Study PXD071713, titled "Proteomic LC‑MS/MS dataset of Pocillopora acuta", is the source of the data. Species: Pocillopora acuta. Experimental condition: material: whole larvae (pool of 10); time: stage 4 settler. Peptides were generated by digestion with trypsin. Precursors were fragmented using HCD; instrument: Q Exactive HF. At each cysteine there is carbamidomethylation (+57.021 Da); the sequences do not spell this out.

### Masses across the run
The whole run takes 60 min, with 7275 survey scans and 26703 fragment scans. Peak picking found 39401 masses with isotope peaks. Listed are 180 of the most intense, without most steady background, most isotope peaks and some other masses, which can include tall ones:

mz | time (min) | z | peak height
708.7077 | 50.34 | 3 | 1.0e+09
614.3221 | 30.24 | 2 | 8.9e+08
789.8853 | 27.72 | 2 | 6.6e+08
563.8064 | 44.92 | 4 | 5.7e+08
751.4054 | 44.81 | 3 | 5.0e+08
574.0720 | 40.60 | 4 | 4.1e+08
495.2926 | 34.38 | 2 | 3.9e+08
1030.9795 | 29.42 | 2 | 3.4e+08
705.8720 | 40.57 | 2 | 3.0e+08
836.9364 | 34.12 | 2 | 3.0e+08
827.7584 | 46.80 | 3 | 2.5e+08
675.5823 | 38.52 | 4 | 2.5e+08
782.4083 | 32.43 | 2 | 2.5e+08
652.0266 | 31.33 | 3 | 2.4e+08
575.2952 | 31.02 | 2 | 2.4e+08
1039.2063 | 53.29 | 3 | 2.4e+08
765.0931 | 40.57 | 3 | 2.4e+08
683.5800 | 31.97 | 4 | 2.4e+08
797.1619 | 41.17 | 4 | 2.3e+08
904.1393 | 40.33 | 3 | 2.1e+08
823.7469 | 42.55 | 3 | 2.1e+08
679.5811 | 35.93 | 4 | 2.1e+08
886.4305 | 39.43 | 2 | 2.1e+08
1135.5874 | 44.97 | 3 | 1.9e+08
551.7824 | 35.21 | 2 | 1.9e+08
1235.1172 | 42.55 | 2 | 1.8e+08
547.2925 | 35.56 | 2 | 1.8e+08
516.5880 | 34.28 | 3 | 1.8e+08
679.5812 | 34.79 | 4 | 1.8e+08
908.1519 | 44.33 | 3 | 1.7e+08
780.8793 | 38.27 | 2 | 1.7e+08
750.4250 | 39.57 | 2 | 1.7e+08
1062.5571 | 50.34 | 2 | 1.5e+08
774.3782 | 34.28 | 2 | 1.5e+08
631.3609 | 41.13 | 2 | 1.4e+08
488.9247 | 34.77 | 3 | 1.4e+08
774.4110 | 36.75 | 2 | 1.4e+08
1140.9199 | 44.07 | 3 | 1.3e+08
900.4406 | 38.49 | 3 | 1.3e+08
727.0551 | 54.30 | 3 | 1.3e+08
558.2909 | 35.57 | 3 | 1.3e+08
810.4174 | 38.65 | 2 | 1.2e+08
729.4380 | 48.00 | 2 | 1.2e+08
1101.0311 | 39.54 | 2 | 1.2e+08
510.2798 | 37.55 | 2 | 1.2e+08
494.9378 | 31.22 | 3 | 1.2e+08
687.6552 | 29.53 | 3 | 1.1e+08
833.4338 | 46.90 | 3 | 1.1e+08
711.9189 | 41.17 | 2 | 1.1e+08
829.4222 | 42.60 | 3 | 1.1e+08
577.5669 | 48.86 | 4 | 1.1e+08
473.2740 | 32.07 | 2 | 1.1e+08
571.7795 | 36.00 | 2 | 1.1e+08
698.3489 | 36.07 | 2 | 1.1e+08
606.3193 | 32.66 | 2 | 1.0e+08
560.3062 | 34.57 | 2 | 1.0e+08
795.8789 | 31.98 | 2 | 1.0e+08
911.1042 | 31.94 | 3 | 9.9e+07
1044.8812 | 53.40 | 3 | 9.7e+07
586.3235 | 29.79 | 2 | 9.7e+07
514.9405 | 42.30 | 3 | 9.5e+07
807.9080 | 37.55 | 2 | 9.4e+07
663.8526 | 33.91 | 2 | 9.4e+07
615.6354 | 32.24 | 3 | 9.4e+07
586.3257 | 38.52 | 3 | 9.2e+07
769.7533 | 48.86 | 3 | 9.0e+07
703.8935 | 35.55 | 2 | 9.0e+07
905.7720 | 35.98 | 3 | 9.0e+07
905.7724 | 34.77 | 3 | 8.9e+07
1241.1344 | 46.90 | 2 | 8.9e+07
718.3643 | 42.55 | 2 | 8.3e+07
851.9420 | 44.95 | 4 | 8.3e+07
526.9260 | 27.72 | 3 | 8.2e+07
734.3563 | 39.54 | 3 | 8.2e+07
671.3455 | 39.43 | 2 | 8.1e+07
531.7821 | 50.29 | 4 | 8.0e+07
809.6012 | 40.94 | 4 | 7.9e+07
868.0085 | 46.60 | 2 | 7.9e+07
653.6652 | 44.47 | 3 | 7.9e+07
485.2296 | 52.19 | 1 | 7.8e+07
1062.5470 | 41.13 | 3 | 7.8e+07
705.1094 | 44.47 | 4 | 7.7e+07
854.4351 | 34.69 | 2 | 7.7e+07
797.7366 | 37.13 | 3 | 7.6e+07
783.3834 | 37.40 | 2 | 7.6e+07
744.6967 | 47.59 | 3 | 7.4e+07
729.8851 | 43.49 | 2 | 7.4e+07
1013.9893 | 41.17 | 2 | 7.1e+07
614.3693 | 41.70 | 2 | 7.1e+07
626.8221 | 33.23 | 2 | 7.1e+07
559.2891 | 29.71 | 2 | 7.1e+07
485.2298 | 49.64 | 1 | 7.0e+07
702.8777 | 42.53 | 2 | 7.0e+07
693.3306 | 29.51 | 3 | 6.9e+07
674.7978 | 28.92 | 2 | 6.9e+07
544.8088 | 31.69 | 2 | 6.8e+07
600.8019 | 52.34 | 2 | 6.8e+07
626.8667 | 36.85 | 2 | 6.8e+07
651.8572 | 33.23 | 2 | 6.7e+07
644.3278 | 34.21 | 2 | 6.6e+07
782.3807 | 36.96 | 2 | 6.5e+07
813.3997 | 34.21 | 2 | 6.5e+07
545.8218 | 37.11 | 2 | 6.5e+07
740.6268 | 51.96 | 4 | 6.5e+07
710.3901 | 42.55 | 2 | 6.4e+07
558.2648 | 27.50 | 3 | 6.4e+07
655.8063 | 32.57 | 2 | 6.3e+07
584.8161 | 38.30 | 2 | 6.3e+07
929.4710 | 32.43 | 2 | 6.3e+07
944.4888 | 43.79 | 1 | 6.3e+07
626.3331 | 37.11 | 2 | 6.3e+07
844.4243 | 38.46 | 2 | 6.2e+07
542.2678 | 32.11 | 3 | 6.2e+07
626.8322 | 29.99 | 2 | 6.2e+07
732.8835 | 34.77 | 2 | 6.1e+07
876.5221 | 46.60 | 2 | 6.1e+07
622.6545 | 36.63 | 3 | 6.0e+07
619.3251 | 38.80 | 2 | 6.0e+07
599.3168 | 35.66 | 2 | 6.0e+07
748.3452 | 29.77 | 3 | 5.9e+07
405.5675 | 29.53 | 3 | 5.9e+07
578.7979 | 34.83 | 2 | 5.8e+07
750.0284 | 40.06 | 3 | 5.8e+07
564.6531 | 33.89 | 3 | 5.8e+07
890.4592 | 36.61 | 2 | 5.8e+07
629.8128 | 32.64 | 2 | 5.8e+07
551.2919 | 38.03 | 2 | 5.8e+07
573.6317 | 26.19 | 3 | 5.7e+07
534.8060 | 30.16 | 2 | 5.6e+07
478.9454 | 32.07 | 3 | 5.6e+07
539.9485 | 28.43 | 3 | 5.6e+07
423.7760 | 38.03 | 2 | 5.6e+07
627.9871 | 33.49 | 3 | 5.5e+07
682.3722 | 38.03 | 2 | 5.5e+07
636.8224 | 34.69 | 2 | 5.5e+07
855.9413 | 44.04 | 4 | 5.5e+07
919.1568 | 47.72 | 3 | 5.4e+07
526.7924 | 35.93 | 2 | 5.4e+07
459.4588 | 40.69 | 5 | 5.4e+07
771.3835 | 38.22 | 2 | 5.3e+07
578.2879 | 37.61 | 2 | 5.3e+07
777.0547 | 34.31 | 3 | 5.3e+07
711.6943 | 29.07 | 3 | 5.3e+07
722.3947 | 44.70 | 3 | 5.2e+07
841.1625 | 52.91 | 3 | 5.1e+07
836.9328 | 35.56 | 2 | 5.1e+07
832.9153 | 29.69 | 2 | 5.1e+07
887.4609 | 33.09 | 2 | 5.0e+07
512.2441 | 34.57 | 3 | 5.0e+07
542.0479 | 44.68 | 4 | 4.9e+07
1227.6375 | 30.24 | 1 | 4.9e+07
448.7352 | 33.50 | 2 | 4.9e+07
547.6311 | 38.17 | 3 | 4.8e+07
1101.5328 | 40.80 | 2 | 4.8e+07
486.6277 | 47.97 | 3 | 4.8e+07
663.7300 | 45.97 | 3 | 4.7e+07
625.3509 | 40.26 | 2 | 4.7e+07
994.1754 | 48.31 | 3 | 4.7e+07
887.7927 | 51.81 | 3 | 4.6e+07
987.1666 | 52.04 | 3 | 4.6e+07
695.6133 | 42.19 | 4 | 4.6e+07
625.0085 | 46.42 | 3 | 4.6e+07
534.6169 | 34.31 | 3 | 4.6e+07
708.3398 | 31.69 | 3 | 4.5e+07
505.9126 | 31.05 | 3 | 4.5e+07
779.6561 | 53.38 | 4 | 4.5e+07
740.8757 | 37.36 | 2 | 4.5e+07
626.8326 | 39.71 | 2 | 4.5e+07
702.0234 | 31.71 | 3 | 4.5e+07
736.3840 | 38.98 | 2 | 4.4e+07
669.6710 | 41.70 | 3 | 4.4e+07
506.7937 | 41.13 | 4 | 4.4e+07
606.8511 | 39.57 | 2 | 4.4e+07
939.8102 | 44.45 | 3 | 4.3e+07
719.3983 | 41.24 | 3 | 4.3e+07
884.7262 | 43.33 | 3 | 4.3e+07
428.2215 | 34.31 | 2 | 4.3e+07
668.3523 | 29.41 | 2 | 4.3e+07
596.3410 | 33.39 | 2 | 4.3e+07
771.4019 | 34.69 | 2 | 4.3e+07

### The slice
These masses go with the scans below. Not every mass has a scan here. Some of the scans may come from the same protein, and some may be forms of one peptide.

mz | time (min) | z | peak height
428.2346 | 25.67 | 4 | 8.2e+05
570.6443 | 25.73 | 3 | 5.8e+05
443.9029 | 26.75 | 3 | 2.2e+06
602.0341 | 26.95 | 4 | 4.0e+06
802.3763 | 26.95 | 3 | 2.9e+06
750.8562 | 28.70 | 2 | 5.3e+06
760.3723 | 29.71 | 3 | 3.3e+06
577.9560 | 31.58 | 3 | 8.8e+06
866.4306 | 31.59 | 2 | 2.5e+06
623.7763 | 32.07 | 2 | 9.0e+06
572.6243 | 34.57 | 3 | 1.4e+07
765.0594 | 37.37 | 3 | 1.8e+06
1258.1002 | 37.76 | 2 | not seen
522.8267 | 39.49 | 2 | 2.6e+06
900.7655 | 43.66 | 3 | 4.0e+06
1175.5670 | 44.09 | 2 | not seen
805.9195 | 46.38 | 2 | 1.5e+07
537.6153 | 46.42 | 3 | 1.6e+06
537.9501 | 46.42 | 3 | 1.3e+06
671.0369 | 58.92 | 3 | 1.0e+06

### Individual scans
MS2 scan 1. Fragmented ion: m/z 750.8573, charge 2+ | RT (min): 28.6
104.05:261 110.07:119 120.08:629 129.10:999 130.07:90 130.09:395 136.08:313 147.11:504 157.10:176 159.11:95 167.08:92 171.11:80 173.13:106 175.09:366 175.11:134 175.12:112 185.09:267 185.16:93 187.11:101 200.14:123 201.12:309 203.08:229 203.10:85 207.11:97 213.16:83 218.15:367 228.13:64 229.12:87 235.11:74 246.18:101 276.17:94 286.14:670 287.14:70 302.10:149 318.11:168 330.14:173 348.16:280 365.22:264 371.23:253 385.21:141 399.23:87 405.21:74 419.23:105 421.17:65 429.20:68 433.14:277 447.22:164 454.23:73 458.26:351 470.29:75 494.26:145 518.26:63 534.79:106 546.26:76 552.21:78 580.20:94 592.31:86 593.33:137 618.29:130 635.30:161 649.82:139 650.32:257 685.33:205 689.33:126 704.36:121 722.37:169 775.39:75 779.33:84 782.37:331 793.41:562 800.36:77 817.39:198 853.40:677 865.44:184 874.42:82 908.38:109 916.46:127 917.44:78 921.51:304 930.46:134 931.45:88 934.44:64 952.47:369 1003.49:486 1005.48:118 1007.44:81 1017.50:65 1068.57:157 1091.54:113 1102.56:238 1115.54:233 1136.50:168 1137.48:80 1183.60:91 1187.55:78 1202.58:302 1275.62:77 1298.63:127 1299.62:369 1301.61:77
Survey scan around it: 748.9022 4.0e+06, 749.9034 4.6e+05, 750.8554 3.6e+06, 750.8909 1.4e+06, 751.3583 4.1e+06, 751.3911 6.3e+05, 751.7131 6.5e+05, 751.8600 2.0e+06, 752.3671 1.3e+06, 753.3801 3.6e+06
Matches:
1) MADDFKAEVEFAK (0.99)
Peak annotations:
104.05  immonium M
120.08  immonium F
129.10  y1-H2O
130.09  y1-NH3
147.11  y1
175.09  a2
200.14  y2-H2O
201.12  y2-NH3
203.08  b2
218.15  y2
302.10  int(ADD)
318.11  b3
330.14  int(EFA-H2O)
348.16  int(EFA)
365.22  y3
429.20  int(AEVE)
433.14  b4
447.22  int(VEFA)
494.26  y4
534.79  y9++
552.21  a5
580.20  b5
592.31  y10++
593.33  y5
649.82  y11++
685.33  y12++
704.36  y6-H2O
722.37  y6
775.39  y7-H2O
779.33  b7
793.41  y7
908.38  b8
921.51  y8
1007.44  b9
1068.57  y9
1136.50  b10
1183.60  y10
1298.63  y11
Another precursor seems to contribute: LGDIVSVQACPDVK, 2+, precursor 750.89. Ions: b2 171.11, y2 246.18, b3 286.14, b4 399.23, y4 458.26, y5 618.29, y6 689.33, y7 817.39, y8 916.46, y9 1003.49, y10 1102.56

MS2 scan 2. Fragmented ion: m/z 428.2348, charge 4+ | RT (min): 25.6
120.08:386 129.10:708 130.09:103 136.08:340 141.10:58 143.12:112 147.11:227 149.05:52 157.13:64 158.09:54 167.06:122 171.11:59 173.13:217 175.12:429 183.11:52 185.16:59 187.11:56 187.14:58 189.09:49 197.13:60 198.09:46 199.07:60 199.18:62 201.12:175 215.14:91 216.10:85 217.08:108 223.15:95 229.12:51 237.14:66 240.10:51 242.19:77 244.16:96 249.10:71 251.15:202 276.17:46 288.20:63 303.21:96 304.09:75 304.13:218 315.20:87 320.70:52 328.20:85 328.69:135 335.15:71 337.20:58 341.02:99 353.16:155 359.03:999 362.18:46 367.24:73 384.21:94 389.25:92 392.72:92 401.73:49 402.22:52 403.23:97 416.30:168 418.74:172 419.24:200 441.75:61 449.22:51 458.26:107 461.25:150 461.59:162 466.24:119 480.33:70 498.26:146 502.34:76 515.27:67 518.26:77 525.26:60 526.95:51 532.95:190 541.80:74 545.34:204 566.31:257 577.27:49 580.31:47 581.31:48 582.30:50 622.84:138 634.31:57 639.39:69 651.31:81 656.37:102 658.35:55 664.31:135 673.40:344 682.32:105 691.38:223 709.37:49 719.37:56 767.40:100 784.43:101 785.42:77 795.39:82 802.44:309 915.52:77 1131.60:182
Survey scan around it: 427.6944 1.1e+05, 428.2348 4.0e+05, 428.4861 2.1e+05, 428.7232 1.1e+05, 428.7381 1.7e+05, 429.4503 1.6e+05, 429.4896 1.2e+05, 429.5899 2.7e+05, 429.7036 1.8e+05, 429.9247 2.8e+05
Matches:
1) LSQHISEIEQELKR (0.99)
Peak annotations:
158.09  y1-NH3
173.13  a2
175.12  y1
183.11  b2-H2O
201.12  b2
303.21  y2
328.20  y5-H2O++
328.69  y5-NH3++
335.15  int(SQH-H2O)
337.20  y5++
353.16  int(SQH)
392.72  y6-H2O++
401.73  y6++
416.30  y3
458.26  y7++
461.25  y11+++
466.24  b4
532.95  y13+++
545.34  y4
566.31  y9++
622.84  y10++
656.37  y5-NH3
673.40  y5
691.38  y11++
784.43  y6-H2O
785.42  y6-NH3
795.39  b7
802.44  y6
915.52  y7
1131.60  y9

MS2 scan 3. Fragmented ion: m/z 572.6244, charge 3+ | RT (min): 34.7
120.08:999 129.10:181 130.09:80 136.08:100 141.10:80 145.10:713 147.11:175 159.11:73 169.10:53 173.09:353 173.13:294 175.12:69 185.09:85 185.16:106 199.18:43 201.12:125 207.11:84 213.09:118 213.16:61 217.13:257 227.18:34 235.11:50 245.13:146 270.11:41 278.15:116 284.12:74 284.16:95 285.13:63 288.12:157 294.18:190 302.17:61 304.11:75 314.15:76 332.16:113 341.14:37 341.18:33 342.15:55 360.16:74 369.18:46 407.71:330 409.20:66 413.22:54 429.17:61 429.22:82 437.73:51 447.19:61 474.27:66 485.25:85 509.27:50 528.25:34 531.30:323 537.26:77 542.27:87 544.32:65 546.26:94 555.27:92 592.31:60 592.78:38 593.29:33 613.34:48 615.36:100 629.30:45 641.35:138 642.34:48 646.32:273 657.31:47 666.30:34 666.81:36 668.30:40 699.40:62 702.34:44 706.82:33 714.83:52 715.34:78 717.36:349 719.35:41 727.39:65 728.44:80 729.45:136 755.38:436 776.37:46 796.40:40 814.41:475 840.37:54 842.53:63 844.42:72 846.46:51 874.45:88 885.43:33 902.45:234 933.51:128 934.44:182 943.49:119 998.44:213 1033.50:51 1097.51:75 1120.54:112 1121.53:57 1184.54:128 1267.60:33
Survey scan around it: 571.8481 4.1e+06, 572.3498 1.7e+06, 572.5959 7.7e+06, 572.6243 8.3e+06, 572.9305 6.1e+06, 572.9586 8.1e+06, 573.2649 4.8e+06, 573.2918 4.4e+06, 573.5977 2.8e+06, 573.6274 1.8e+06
Matches:
1) SIFHGVNFPADGPVMK (0.99)
Peak annotations:
120.08  immonium F
129.10  y1-H2O
130.09  y1-NH3
141.10  int(PA-CO)
147.11  y1
169.10  int(PA)
173.13  a2
201.12  b2
217.13  int(FP-CO)
245.13  int(FP)
270.11  int(DGP)
278.15  y2
284.12  int(PAD)
285.13  int(FH)
341.14  int(PADG)
369.18  int(DGPV)
407.71  y8++
474.27  y4
485.25  b4
531.30  y5
537.26  int(PADGPV)
542.27  b5
593.29  b11++
646.32  y6
717.36  y7
727.39  a7
755.38  b7
776.37  b15-H2O++
796.40  y8-H2O
814.41  y8
874.45  a8
902.45  b8

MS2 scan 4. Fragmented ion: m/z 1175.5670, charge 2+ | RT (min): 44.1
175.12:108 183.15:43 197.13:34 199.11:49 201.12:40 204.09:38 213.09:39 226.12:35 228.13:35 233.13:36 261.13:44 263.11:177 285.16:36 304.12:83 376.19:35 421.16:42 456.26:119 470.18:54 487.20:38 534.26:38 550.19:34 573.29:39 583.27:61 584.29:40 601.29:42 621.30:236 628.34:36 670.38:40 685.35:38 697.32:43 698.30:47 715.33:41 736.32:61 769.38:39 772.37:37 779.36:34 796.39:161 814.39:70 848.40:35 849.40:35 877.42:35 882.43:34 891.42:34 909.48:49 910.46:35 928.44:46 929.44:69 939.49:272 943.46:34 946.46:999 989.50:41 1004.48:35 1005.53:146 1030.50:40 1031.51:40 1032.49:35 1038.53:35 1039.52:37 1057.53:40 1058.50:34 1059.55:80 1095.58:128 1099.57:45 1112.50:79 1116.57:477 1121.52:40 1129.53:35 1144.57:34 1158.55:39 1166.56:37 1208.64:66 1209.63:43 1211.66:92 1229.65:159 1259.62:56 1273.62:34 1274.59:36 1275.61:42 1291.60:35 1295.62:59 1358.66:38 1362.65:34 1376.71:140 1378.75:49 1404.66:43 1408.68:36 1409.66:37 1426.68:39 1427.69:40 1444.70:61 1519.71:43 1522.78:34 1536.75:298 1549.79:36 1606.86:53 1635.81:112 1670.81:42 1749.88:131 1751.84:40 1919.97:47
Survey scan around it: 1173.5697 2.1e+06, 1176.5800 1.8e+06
Matches:
1) ETAEGLNVCFIGIPLDSGTSNR (0.99)
Peak annotations:
175.12  y1
213.09  b2-H2O
228.13  int(LN)
285.16  int(GLN)
376.19  y3
470.18  b5-H2O
534.26  y5
573.29  a6
583.27  b6-H2O
601.29  b6
621.30  y6
697.32  b7-H2O
698.30  b7-NH3
715.33  b7
736.32  y7
796.39  b8-H2O
814.39  b8
849.40  y8
928.44  y9-H2O
929.44  y9-NH3
946.46  y9
1059.55  y10
1116.57  y11
1166.56  prec-H2O++
1229.65  y12
1274.59  b12-NH3
1275.61  b12-NH3 isotope
1291.60  b12
1376.71  y13
1404.66  b13
1519.71  y14-NH3
1536.75  y14
1635.81  y15
1749.88  y16
1919.97  y18

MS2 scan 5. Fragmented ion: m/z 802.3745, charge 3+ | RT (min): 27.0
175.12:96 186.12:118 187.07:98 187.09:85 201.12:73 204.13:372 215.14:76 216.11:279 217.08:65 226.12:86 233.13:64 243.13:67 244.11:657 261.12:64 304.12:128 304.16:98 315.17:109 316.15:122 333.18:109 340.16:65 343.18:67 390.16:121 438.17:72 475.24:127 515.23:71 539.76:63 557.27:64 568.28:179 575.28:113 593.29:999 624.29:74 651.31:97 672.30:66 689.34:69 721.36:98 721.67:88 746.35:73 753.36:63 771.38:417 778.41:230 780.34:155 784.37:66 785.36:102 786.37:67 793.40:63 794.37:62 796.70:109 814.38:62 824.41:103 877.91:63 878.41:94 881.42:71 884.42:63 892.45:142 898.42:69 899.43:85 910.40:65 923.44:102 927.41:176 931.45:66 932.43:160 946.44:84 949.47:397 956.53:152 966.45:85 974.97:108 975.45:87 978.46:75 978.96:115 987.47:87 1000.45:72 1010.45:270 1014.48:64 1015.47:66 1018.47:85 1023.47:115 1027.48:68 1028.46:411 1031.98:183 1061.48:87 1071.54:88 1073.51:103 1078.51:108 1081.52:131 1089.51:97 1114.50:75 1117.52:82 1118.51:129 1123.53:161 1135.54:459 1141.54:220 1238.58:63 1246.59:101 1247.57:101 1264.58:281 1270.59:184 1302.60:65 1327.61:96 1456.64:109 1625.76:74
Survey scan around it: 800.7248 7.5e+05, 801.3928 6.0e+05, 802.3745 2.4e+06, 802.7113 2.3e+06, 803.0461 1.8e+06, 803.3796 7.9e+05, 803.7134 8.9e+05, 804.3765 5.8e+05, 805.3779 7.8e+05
Matches:
1) GWVNGHEFTIEGEGNGKPYEGK (0.99)
Peak annotations:
186.12  y2-H2O
187.07  int(EG)
204.13  y2
215.14  int(TI)
216.11  a2
233.13  int(PY-CO)
243.13  int(IE)
244.11  b2
261.12  int(PY)
315.17  y3-H2O
316.15  y3-NH3
333.18  y3
343.18  b3
390.16  int(PYE)
438.17  int(NGHE)
475.24  y9++
539.76  y10++
568.28  y11++
575.28  y5-H2O
593.29  y5
651.31  b6
689.34  y13++
778.41  y7
780.34  b7
796.70  prec-NH3+++
877.91  y16++
878.41  y16++ isotope
892.45  y8
898.42  b17-NH3++
910.40  b8-NH3
927.41  b8
931.45  y9-H2O
932.43  y9-NH3
946.44  y17++
949.47  y9
966.45  y18-NH3++
974.97  y18++
1010.45  b9-H2O
1023.47  y19-NH3++
1028.46  b9
1031.98  y19++
1061.48  y10-NH3
1078.51  y10
1081.52  y20++
1117.52  y11-H2O
1118.51  y11-NH3
1123.53  b10-H2O
1135.54  y11
1141.54  b10
1246.59  y12-H2O
1247.57  y12-NH3
1264.58  y12
1270.59  b11
1327.61  b12
1456.64  b13
1625.76  y15

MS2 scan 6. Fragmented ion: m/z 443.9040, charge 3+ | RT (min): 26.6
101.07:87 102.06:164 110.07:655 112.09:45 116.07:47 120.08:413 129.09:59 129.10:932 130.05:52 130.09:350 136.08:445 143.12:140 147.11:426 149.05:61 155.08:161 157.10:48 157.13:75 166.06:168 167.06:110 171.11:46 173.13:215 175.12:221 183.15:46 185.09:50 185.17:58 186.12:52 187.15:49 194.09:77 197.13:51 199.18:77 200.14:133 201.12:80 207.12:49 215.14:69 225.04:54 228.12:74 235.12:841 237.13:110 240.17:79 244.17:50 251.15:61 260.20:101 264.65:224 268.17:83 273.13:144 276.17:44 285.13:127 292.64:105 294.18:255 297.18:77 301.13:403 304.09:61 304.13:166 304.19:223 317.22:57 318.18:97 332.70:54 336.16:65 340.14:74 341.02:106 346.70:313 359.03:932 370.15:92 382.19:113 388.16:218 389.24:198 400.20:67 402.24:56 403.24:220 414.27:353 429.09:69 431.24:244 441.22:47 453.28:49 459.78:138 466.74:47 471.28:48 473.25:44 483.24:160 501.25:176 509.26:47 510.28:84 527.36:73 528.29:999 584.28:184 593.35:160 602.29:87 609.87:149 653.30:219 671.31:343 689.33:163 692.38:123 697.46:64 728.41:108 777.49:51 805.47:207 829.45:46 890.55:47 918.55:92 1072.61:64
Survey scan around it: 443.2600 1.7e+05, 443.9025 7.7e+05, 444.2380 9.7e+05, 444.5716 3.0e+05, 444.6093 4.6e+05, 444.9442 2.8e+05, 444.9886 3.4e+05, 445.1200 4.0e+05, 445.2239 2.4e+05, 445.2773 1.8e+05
Matches:
1) HYSITSIPHFK (0.99)
Peak annotations:
110.07  immonium H
120.08  immonium F
129.10  y1-H2O
130.09  y1-NH3
136.08  immonium Y
147.11  y1
264.65  y4++
273.13  a2
276.17  y2-H2O
292.64  b5-H2O++
294.18  y2
301.13  b2
336.16  b6-H2O++
370.15  b3-H2O
382.19  int(PHF)
388.16  b3
431.24  y3
473.25  a4
483.24  b4-H2O
501.25  b4
528.29  y4
584.28  b5-H2O
602.29  b5
671.31  b6-H2O
689.33  b6
728.41  y6
829.45  y7
Another precursor seems to contribute: ILRDHGIIPGIK, 3+, precursor 444.61. Ions: y2 260.20, y3 317.22, y4 414.27, y5 527.36, b6 692.38, y7 697.46, b7 805.47, b8 918.55

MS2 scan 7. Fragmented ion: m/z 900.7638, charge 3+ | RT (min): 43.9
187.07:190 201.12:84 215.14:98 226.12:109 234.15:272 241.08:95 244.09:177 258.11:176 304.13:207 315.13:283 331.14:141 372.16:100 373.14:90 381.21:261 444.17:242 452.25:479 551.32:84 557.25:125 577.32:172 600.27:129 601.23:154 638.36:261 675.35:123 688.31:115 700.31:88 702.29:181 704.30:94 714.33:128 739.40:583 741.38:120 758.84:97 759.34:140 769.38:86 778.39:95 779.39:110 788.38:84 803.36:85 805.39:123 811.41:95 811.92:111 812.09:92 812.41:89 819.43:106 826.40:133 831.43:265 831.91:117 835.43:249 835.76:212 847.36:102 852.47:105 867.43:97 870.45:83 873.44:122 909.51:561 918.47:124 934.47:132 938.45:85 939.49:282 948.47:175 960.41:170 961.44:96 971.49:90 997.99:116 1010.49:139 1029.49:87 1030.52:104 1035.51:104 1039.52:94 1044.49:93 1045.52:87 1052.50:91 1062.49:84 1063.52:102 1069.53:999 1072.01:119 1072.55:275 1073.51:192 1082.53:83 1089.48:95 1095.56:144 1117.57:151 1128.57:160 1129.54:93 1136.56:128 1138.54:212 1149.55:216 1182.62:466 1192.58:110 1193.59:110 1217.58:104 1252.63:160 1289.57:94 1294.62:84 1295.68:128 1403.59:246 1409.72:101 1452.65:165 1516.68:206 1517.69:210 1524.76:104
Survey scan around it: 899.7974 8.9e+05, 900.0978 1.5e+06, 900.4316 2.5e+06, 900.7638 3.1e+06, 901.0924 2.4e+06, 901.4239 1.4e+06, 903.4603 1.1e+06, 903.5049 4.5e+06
Matches:
1) ADQELM(ox)VYAHDNIICGITSVAFSK selected as M+2 (0.99)
Peak annotations:
187.07  b2
215.14  int(IT)
234.15  y2
244.09  int(DQ)
258.11  int(QE)
315.13  b3
331.14  int(ICG)
373.14  int(DQE)
381.21  y3
444.17  b4
452.25  y4
551.32  y5
557.25  b5
638.36  y6
702.29  b12++
704.30  b6
739.40  y7
758.84  b13++
759.34  b13++ isotope
803.36  b7
831.43  y15++
852.47  y8
909.51  y9
948.47  y17++
997.99  y18++
1052.50  y10-NH3
1069.53  y10
1182.62  y11
1192.58  y21++
1295.68  y12
1403.59  b12
1409.72  y13
1516.68  b13
1517.69  b13 isotope
1524.76  y14

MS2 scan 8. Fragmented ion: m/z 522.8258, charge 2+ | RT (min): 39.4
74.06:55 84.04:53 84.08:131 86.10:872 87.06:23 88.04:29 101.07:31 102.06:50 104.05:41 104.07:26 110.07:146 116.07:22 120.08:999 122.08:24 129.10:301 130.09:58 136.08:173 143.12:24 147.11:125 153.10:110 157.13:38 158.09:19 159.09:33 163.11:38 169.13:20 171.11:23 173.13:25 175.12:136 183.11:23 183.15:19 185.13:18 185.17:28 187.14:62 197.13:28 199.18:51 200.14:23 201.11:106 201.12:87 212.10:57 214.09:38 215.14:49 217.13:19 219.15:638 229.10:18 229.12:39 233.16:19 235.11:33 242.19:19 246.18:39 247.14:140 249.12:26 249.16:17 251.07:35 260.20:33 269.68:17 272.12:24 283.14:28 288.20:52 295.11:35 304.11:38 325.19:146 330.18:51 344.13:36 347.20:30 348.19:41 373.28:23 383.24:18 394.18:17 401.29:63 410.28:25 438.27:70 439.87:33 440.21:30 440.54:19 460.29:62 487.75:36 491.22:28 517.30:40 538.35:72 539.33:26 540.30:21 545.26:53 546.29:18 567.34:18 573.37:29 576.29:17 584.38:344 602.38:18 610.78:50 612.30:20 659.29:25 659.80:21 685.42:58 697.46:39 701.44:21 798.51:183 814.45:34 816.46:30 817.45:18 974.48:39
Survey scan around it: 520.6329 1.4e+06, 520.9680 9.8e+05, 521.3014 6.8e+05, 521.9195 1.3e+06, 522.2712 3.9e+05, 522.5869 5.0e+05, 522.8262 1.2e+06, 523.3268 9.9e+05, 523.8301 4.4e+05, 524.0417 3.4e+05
Matches:
1) FVTIPNLIK (0.99)
Peak annotations:
74.06  immonium T
84.08  immonium K-NH3
86.10  immonium L/I
87.06  immonium N
120.08  immonium F
129.10  y1-H2O
130.09  y1-NH3
147.11  y1
173.13  int(VT-CO)
183.11  int(VT-H2O)
187.14  int(TI-CO)
197.13  int(TI-H2O)
201.12  int(VT)
212.10  int(PN)
215.14  int(TI)
219.15  a2
242.19  y2-H2O
247.14  b2
260.20  y2
325.19  int(IPN)
330.18  b3-H2O
348.19  b3
373.28  y3
438.27  int(IPNL)
584.38  y5
697.46  y6
798.51  y7

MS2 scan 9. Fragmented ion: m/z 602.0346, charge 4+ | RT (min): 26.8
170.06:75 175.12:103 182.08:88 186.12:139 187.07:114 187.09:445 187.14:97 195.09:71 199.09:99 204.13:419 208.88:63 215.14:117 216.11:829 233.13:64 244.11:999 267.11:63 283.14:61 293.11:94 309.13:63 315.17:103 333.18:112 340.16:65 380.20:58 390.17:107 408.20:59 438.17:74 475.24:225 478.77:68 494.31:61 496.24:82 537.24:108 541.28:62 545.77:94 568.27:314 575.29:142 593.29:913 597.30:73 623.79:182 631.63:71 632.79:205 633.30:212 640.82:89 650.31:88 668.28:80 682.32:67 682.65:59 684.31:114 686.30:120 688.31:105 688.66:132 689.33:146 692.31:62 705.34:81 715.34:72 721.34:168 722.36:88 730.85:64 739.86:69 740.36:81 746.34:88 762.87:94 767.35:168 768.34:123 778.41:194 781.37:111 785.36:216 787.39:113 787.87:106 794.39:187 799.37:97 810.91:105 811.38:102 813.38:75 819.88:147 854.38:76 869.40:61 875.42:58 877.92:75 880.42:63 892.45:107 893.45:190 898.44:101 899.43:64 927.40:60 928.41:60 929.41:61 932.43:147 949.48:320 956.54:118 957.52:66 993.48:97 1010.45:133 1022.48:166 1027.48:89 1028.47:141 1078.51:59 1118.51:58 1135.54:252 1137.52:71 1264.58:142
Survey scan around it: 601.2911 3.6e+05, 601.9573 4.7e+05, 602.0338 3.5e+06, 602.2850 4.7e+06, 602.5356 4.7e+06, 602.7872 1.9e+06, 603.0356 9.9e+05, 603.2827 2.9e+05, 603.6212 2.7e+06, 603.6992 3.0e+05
Same neutral mass as scan 5, at another charge and at about the same time. Recurring here: scan 5's y9, y9++, y10, y11, y11++, y12, y13++ and y16++.
Matches:
1) GWVNGHEFTIEGEGNGKPYEGK (0.99)
Peak annotations:
186.12  y2-H2O
187.07  int(EG)
187.14  int(TI-CO)
195.09  int(GH)
204.13  y2
215.14  int(TI)
216.11  a2
244.11  b2
267.11  int(HE)
293.11  int(YE)
309.13  int(NGH)
315.17  y3-H2O
333.18  y3
390.17  int(PYE)
408.20  int(VNGH)
438.17  int(NGHE)
475.24  y9++
496.24  y4
568.27  y11++
575.29  y5-H2O
593.29  y5
623.79  y12-H2O++
632.79  y12++
633.30  b6-H2O
650.31  y18+++
688.31  y19+++
689.33  y13++
721.34  y20+++
730.85  y14-H2O++
739.86  y14++
740.36  y14++ isotope
778.41  y7
813.38  y15++
869.40  y16-NH3++
875.42  y8-NH3
877.92  y16++
892.45  y8
927.40  b8
928.41  b8 isotope
929.41  b8 2nd isotope
932.43  y9-NH3
949.48  y9
1010.45  b9-H2O
1028.47  b9
1078.51  y10
1118.51  y11-NH3
1135.54  y11
1264.58  y12

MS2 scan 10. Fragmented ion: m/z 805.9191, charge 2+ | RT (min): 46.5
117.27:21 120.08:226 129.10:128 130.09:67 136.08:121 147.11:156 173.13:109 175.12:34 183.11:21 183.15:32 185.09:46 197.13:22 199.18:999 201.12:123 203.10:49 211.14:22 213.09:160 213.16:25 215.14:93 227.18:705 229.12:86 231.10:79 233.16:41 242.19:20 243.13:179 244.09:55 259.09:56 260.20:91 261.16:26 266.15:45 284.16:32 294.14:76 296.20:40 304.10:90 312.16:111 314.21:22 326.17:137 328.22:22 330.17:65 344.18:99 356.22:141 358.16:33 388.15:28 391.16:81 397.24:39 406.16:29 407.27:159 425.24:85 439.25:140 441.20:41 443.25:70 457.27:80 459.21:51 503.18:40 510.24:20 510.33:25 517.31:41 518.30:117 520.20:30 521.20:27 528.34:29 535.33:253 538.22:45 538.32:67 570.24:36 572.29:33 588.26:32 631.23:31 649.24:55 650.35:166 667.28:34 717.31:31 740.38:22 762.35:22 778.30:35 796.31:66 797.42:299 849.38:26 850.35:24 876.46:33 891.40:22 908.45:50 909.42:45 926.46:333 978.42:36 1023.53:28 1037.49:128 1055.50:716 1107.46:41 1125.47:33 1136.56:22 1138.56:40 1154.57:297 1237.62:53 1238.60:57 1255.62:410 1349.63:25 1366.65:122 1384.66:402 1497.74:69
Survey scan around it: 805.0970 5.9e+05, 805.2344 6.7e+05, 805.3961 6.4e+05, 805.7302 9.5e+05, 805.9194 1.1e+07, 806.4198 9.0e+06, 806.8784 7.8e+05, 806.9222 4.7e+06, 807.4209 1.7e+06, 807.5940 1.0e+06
Matches:
1) ILETVEEFDQFLK (0.99)
Peak annotations:
120.08  immonium F
129.10  y1-H2O
130.09  y1-NH3
147.11  y1
173.13  int(TV-CO)
183.11  int(TV-H2O)
199.18  a2
201.12  int(TV)
203.10  int(ET-CO)
213.09  int(ET-H2O)
215.14  int(LE-CO)
227.18  b2
229.12  int(VE)
231.10  int(ET)
233.16  int(FL-CO)
242.19  y2-H2O
243.13  int(LE)
244.09  int(DQ)
259.09  int(EE)
260.20  y2
261.16  int(FL)
312.16  int(ETV-H2O)
326.17  int(LET-H2O)
328.22  a3
330.17  int(ETV)
344.18  int(LET)
356.22  b3
358.16  int(VEE)
388.15  int(EEF-H2O)
391.16  int(FDQ)
406.16  int(EEF)
407.27  y3
439.25  b4-H2O
443.25  int(LETV)
457.27  b4
459.21  int(ETVE)
517.31  y4-H2O
518.30  y4-NH3
520.20  int(EFDQ)
535.33  y4
538.32  b5-H2O
650.35  y5
797.42  y6
908.45  y7-H2O
926.46  y7
1037.49  y8-H2O
1055.50  y8
1136.56  y9-H2O
1154.57  y9
1237.62  y10-H2O
1238.60  y10-NH3
1255.62  y10
1366.65  y11-H2O
1384.66  y11
1497.74  y12

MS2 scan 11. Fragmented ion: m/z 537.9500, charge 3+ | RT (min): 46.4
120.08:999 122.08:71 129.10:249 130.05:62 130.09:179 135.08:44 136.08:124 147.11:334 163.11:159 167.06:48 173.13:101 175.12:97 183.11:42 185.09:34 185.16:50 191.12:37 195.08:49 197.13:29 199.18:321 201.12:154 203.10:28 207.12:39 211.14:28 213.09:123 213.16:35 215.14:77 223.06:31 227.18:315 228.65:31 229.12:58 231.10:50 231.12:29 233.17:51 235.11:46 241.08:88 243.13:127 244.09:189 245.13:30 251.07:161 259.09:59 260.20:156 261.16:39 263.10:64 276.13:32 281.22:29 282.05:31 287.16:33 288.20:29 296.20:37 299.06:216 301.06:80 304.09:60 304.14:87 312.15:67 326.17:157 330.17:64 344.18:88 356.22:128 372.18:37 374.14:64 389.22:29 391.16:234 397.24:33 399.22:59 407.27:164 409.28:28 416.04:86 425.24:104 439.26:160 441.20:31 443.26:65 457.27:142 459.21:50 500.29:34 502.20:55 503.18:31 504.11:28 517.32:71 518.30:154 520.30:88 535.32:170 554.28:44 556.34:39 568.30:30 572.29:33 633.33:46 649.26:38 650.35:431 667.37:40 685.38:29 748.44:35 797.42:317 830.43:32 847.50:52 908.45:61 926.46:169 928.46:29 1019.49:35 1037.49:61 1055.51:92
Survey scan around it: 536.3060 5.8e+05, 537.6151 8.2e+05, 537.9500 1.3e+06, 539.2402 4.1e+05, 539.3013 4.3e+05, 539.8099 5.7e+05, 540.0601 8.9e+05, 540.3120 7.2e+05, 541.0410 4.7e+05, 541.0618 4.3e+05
Matches:
1) ILETVEEFDQFLK selected as M+1 (0.99)
Peak annotations:
120.08  immonium F
129.10  y1-H2O
130.09  y1-NH3
147.11  y1
173.13  int(TV-CO)
183.11  int(TV-H2O)
199.18  a2
201.12  int(TV)
203.10  int(ET-CO)
213.09  int(ET-H2O)
215.14  int(LE-CO)
227.18  b2
229.12  int(VE)
231.10  int(ET)
233.17  int(FL-CO)
235.11  int(FD-CO)
241.08  int(EE-H2O)
243.13  int(LE)
244.09  int(DQ)
259.09  int(EE)
260.20  y2
261.16  int(FL)
263.10  int(FD)
276.13  int(QF)
312.15  int(ETV-H2O)
326.17  int(LET-H2O)
330.17  int(ETV)
344.18  int(LET)
356.22  b3
389.22  int(QFL)
391.16  int(FDQ)
399.22  y6++
407.27  y3
439.26  b4-H2O
457.27  b4
517.32  y4-H2O
518.30  y4-NH3
535.32  y4
556.34  b5
633.33  y5-NH3
650.35  y5
667.37  b6-H2O
685.38  b6
797.42  y6
908.45  y7-H2O
926.46  y7
1037.49  y8-H2O
1055.51  y8

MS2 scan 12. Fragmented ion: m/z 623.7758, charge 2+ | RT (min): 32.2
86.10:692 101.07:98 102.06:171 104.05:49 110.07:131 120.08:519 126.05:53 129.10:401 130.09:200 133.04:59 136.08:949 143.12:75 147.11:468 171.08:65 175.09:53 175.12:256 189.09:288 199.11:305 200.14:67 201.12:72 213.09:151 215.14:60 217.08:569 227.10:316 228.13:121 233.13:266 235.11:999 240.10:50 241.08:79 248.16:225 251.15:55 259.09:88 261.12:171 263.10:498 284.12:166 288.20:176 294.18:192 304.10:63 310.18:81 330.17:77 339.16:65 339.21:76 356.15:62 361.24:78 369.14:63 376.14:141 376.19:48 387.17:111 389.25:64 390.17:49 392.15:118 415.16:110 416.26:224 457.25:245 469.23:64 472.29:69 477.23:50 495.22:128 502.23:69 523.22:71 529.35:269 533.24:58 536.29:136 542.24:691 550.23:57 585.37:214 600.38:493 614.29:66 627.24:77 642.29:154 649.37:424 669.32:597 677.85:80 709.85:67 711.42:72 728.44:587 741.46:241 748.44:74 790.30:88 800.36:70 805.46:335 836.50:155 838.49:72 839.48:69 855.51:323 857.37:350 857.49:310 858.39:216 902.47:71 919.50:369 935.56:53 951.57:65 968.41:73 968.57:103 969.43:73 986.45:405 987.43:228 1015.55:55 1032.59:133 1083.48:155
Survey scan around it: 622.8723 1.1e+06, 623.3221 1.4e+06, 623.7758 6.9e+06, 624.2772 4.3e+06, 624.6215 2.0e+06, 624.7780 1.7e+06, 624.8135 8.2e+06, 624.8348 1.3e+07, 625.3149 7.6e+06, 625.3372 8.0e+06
Matches:
1) YPEGMPDYFK (0.99)
Peak annotations:
102.06  immonium E
104.05  immonium M
120.08  immonium F
129.10  y1-H2O
130.09  y1-NH3
136.08  immonium Y
147.11  y1
233.13  a2
261.12  b2
284.12  int(PEG)
294.18  y2
390.17  b3
415.16  int(PEGM)
457.25  y3
523.22  int(PDYF)
533.24  y9-H2O++
542.24  y9++
627.24  int(PEGMPD)
669.32  y5
790.30  b7
800.36  y6
1083.48  y9

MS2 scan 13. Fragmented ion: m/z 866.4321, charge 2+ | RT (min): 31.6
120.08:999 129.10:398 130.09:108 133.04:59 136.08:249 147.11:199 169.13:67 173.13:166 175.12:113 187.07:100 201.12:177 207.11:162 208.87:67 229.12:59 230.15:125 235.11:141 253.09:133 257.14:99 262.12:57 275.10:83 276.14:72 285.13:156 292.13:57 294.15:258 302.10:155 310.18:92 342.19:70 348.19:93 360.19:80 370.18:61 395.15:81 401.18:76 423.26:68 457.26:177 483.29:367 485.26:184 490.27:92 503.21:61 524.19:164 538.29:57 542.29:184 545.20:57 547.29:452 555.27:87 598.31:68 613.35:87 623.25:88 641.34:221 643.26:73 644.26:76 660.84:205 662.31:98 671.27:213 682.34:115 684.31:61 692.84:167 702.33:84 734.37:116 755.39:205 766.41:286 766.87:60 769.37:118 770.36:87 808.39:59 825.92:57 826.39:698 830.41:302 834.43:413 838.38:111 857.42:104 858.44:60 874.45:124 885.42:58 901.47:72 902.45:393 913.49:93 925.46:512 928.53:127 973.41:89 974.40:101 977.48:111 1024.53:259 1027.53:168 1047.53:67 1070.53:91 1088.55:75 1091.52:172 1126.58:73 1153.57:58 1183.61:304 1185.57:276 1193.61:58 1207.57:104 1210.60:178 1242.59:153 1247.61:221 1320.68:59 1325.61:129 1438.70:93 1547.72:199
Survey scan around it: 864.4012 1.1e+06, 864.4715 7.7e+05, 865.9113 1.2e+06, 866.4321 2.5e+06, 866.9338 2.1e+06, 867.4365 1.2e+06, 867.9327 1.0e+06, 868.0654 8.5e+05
Against scan 3, the neutral mass is about 16.00 Da heavier. Recurring here: scan 3's b2, b7, b8 and y1. Moved by the same mass: that scan's y2 to 294.15, y4 to 490.27, y5 to 547.29, y6 to 662.31, y8 to 830.41.
Matches:
1) SIFHGVNFPADGPVM(ox)K (0.99)
Peak annotations:
120.08  immonium F
129.10  y1-H2O
130.09  y1-NH3
147.11  y1
173.13  a2
201.12  b2
230.15  y2-CH4SO
276.14  y2-H2O
294.15  y2
348.19  b3
483.29  y5-CH4SO
490.27  y4
547.29  y5
613.35  a6
641.34  b6
660.84  y13-CH4SO++
662.31  y6
692.84  y13++
755.39  b7
766.41  y8-CH4SO
830.41  y8
834.43  prec-CH4SO++
857.42  prec-H2O++
885.42  b8-NH3
902.45  b8
977.48  y9
1027.53  y10-CH4SO
1091.52  y10
1126.58  y11-CH4SO
1183.61  y12-CH4SO
1185.57  b11
1242.59  b12
1247.61  y12
1320.68  y13-CH4SO
1438.70  b14

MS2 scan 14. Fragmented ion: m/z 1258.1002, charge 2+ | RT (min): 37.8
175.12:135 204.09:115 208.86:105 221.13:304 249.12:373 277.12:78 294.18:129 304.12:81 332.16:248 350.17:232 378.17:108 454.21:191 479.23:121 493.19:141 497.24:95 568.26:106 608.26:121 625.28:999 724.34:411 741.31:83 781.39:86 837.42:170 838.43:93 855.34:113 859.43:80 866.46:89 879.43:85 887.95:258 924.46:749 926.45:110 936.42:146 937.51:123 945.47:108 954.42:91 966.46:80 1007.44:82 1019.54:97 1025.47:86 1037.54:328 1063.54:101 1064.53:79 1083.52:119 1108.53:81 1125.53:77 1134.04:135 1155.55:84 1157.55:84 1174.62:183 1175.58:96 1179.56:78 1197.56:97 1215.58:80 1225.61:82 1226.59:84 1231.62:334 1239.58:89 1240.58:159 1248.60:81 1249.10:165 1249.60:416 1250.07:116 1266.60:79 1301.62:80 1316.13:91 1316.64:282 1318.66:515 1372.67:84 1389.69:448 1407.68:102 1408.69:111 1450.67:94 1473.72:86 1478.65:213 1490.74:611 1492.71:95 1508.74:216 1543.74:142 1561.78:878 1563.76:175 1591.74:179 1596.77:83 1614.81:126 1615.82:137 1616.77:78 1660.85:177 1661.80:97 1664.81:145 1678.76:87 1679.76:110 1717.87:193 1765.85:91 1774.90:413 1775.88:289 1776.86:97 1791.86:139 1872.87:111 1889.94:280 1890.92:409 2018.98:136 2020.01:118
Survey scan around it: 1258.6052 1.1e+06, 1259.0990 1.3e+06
Matches:
1) TFTFEDGGVATASGHISLVGNCFK (0.99)
Peak annotations:
221.13  a2
249.12  b2
277.12  int(FE)
294.18  y2
332.16  b3-H2O
350.17  b3
378.17  int(TFE)
454.21  y3
479.23  b4-H2O
493.19  int(TFED)
497.24  b4
568.26  y4
608.26  y5-NH3
625.28  y5
724.34  y6
741.31  b6
781.39  y15++
837.42  y7
855.34  b8
859.43  y17++
879.43  y18-NH3++
887.95  y18++
924.46  y8
936.42  b9-H2O
945.47  y19++
954.42  b9
1007.44  b10-H2O
1019.54  y9-H2O
1025.47  b10
1037.54  y9
1083.52  y21++
1125.53  y22-NH3++
1134.04  y22++
1174.62  y10
1231.62  y11
1249.10  prec-H2O++
1249.60  prec-NH3++
1301.62  y12-NH3
1318.66  y12
1372.67  y13-NH3
1389.69  y13
1450.67  a15
1473.72  y14-NH3
1478.65  b15
1490.74  y14
1561.78  y15
1591.74  b16
1660.85  y16
1678.76  b17
1679.76  b17 isotope
1717.87  y17
1774.90  y18
1791.86  b18
1872.87  y19-NH3
1889.94  y19
1890.92  b19
2018.98  y20

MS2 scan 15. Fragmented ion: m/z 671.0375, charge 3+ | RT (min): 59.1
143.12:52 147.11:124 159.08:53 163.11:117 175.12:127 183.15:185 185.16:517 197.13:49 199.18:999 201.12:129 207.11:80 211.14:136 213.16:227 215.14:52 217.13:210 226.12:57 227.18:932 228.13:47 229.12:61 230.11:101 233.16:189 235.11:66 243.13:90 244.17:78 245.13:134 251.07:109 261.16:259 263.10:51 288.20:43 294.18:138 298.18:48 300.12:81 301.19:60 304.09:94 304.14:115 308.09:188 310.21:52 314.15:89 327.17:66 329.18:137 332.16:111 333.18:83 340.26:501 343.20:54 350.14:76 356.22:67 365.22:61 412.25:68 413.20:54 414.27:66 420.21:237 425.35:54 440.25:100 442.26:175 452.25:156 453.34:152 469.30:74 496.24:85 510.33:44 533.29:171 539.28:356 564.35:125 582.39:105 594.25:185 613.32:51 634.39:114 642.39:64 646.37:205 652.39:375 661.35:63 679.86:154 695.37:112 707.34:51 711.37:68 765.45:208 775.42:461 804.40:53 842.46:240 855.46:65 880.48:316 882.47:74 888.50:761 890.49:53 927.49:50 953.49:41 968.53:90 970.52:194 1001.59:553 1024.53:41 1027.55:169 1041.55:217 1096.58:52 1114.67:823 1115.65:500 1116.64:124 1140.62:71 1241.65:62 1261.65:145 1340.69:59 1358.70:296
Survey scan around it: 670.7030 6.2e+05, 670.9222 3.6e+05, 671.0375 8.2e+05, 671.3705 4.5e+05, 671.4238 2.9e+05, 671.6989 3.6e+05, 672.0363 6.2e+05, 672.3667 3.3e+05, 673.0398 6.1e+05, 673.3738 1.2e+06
Matches:
1) VTKGGPLPFSFDILSSAFK (0.90)
Peak annotations:
147.11  y1
201.12  b2
294.18  y2
365.22  y3
452.25  y4
539.28  y5
679.86  y12++
765.45  y7
880.48  y8
1027.55  y9
1261.65  y11
1340.69  y12-H2O
1358.70  y12

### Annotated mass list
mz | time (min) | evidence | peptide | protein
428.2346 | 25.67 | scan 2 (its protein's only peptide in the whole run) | LSQHISEIEQELKR | RH1 domain-containing protein (A0A3M6TJH6) (rests on one peptide)
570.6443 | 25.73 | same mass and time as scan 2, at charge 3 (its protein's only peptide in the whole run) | LSQHISEIEQELKR | RH1 domain-containing protein (A0A3M6TJH6) (rests on one peptide)
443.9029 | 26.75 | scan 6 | HYSITSIPHFK | Thioredoxin domain-containing protein (A0A3M6TDS3)
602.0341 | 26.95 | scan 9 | GWVNGHEFTIEGEGNGKPYEGK | Green fluorescent protein (A0A3M6TPN5)
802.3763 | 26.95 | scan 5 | GWVNGHEFTIEGEGNGKPYEGK | Green fluorescent protein (A0A3M6TPN5)
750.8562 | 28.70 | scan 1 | MADDFKAEVEFAK | Thioredoxin domain-containing protein (A0A3M6TDS3)
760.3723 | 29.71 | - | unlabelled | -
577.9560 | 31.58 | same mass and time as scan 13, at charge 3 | SIFHGVNFPADGPVM(ox)K | Green fluorescent protein (A0A3M6TPN5)
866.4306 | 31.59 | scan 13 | SIFHGVNFPADGPVM(ox)K | Green fluorescent protein (A0A3M6TPN5)
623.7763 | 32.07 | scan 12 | YPEGMPDYFK | Green fluorescent protein (A0A3M6TPN5)
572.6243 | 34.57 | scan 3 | SIFHGVNFPADGPVMK | Green fluorescent protein (A0A3M6TPN5)
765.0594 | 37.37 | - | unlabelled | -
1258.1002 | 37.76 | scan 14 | TFTFEDGGVATASGHISLVGNCFK | Green fluorescent protein (A0A3M6TPN5)
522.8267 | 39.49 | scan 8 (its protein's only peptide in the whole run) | FVTIPNLIK | Amidase domain-containing protein (A0AAU9WP85) (rests on one peptide)
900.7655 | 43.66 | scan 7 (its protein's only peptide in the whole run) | ADQELM(ox)VYAHDNIICGITSVAFSK selected as M+2 | Uncharacterized protein (A0A3M6UHC3) (rests on one peptide)
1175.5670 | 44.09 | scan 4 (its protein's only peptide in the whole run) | ETAEGLNVCFIGIPLDSGTSNR | Agmatinase (A0A3M6TCB1) (rests on one peptide)
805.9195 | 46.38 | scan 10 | ILETVEEFDQFLK | Thioredoxin domain-containing protein (A0A3M6TDS3)
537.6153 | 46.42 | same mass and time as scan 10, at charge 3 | ILETVEEFDQFLK | Thioredoxin domain-containing protein (A0A3M6TDS3)
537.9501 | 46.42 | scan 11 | ILETVEEFDQFLK selected as M+1 | Thioredoxin domain-containing protein (A0A3M6TDS3)
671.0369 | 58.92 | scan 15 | VTKGGPLPFSFDILSSAFK | a variant or close relative of Green fluorescent protein (A0A3M6TPN5)

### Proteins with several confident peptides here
- Scans 1, 6, 10 and 11: 3 peptides of Thioredoxin domain-containing protein (pdam_00006148, A0A3M6TDS3, Pocillopora damicornis). These scans cover residues 3-15, 44-56 and 228-238 of its 265 residues.
- Scans 3, 5, 9, 12, 13, 14 and 15: 5 peptides of Green fluorescent protein (pdam_00020479, A0A3M6TPN5, Pocillopora damicornis) or of its close relatives.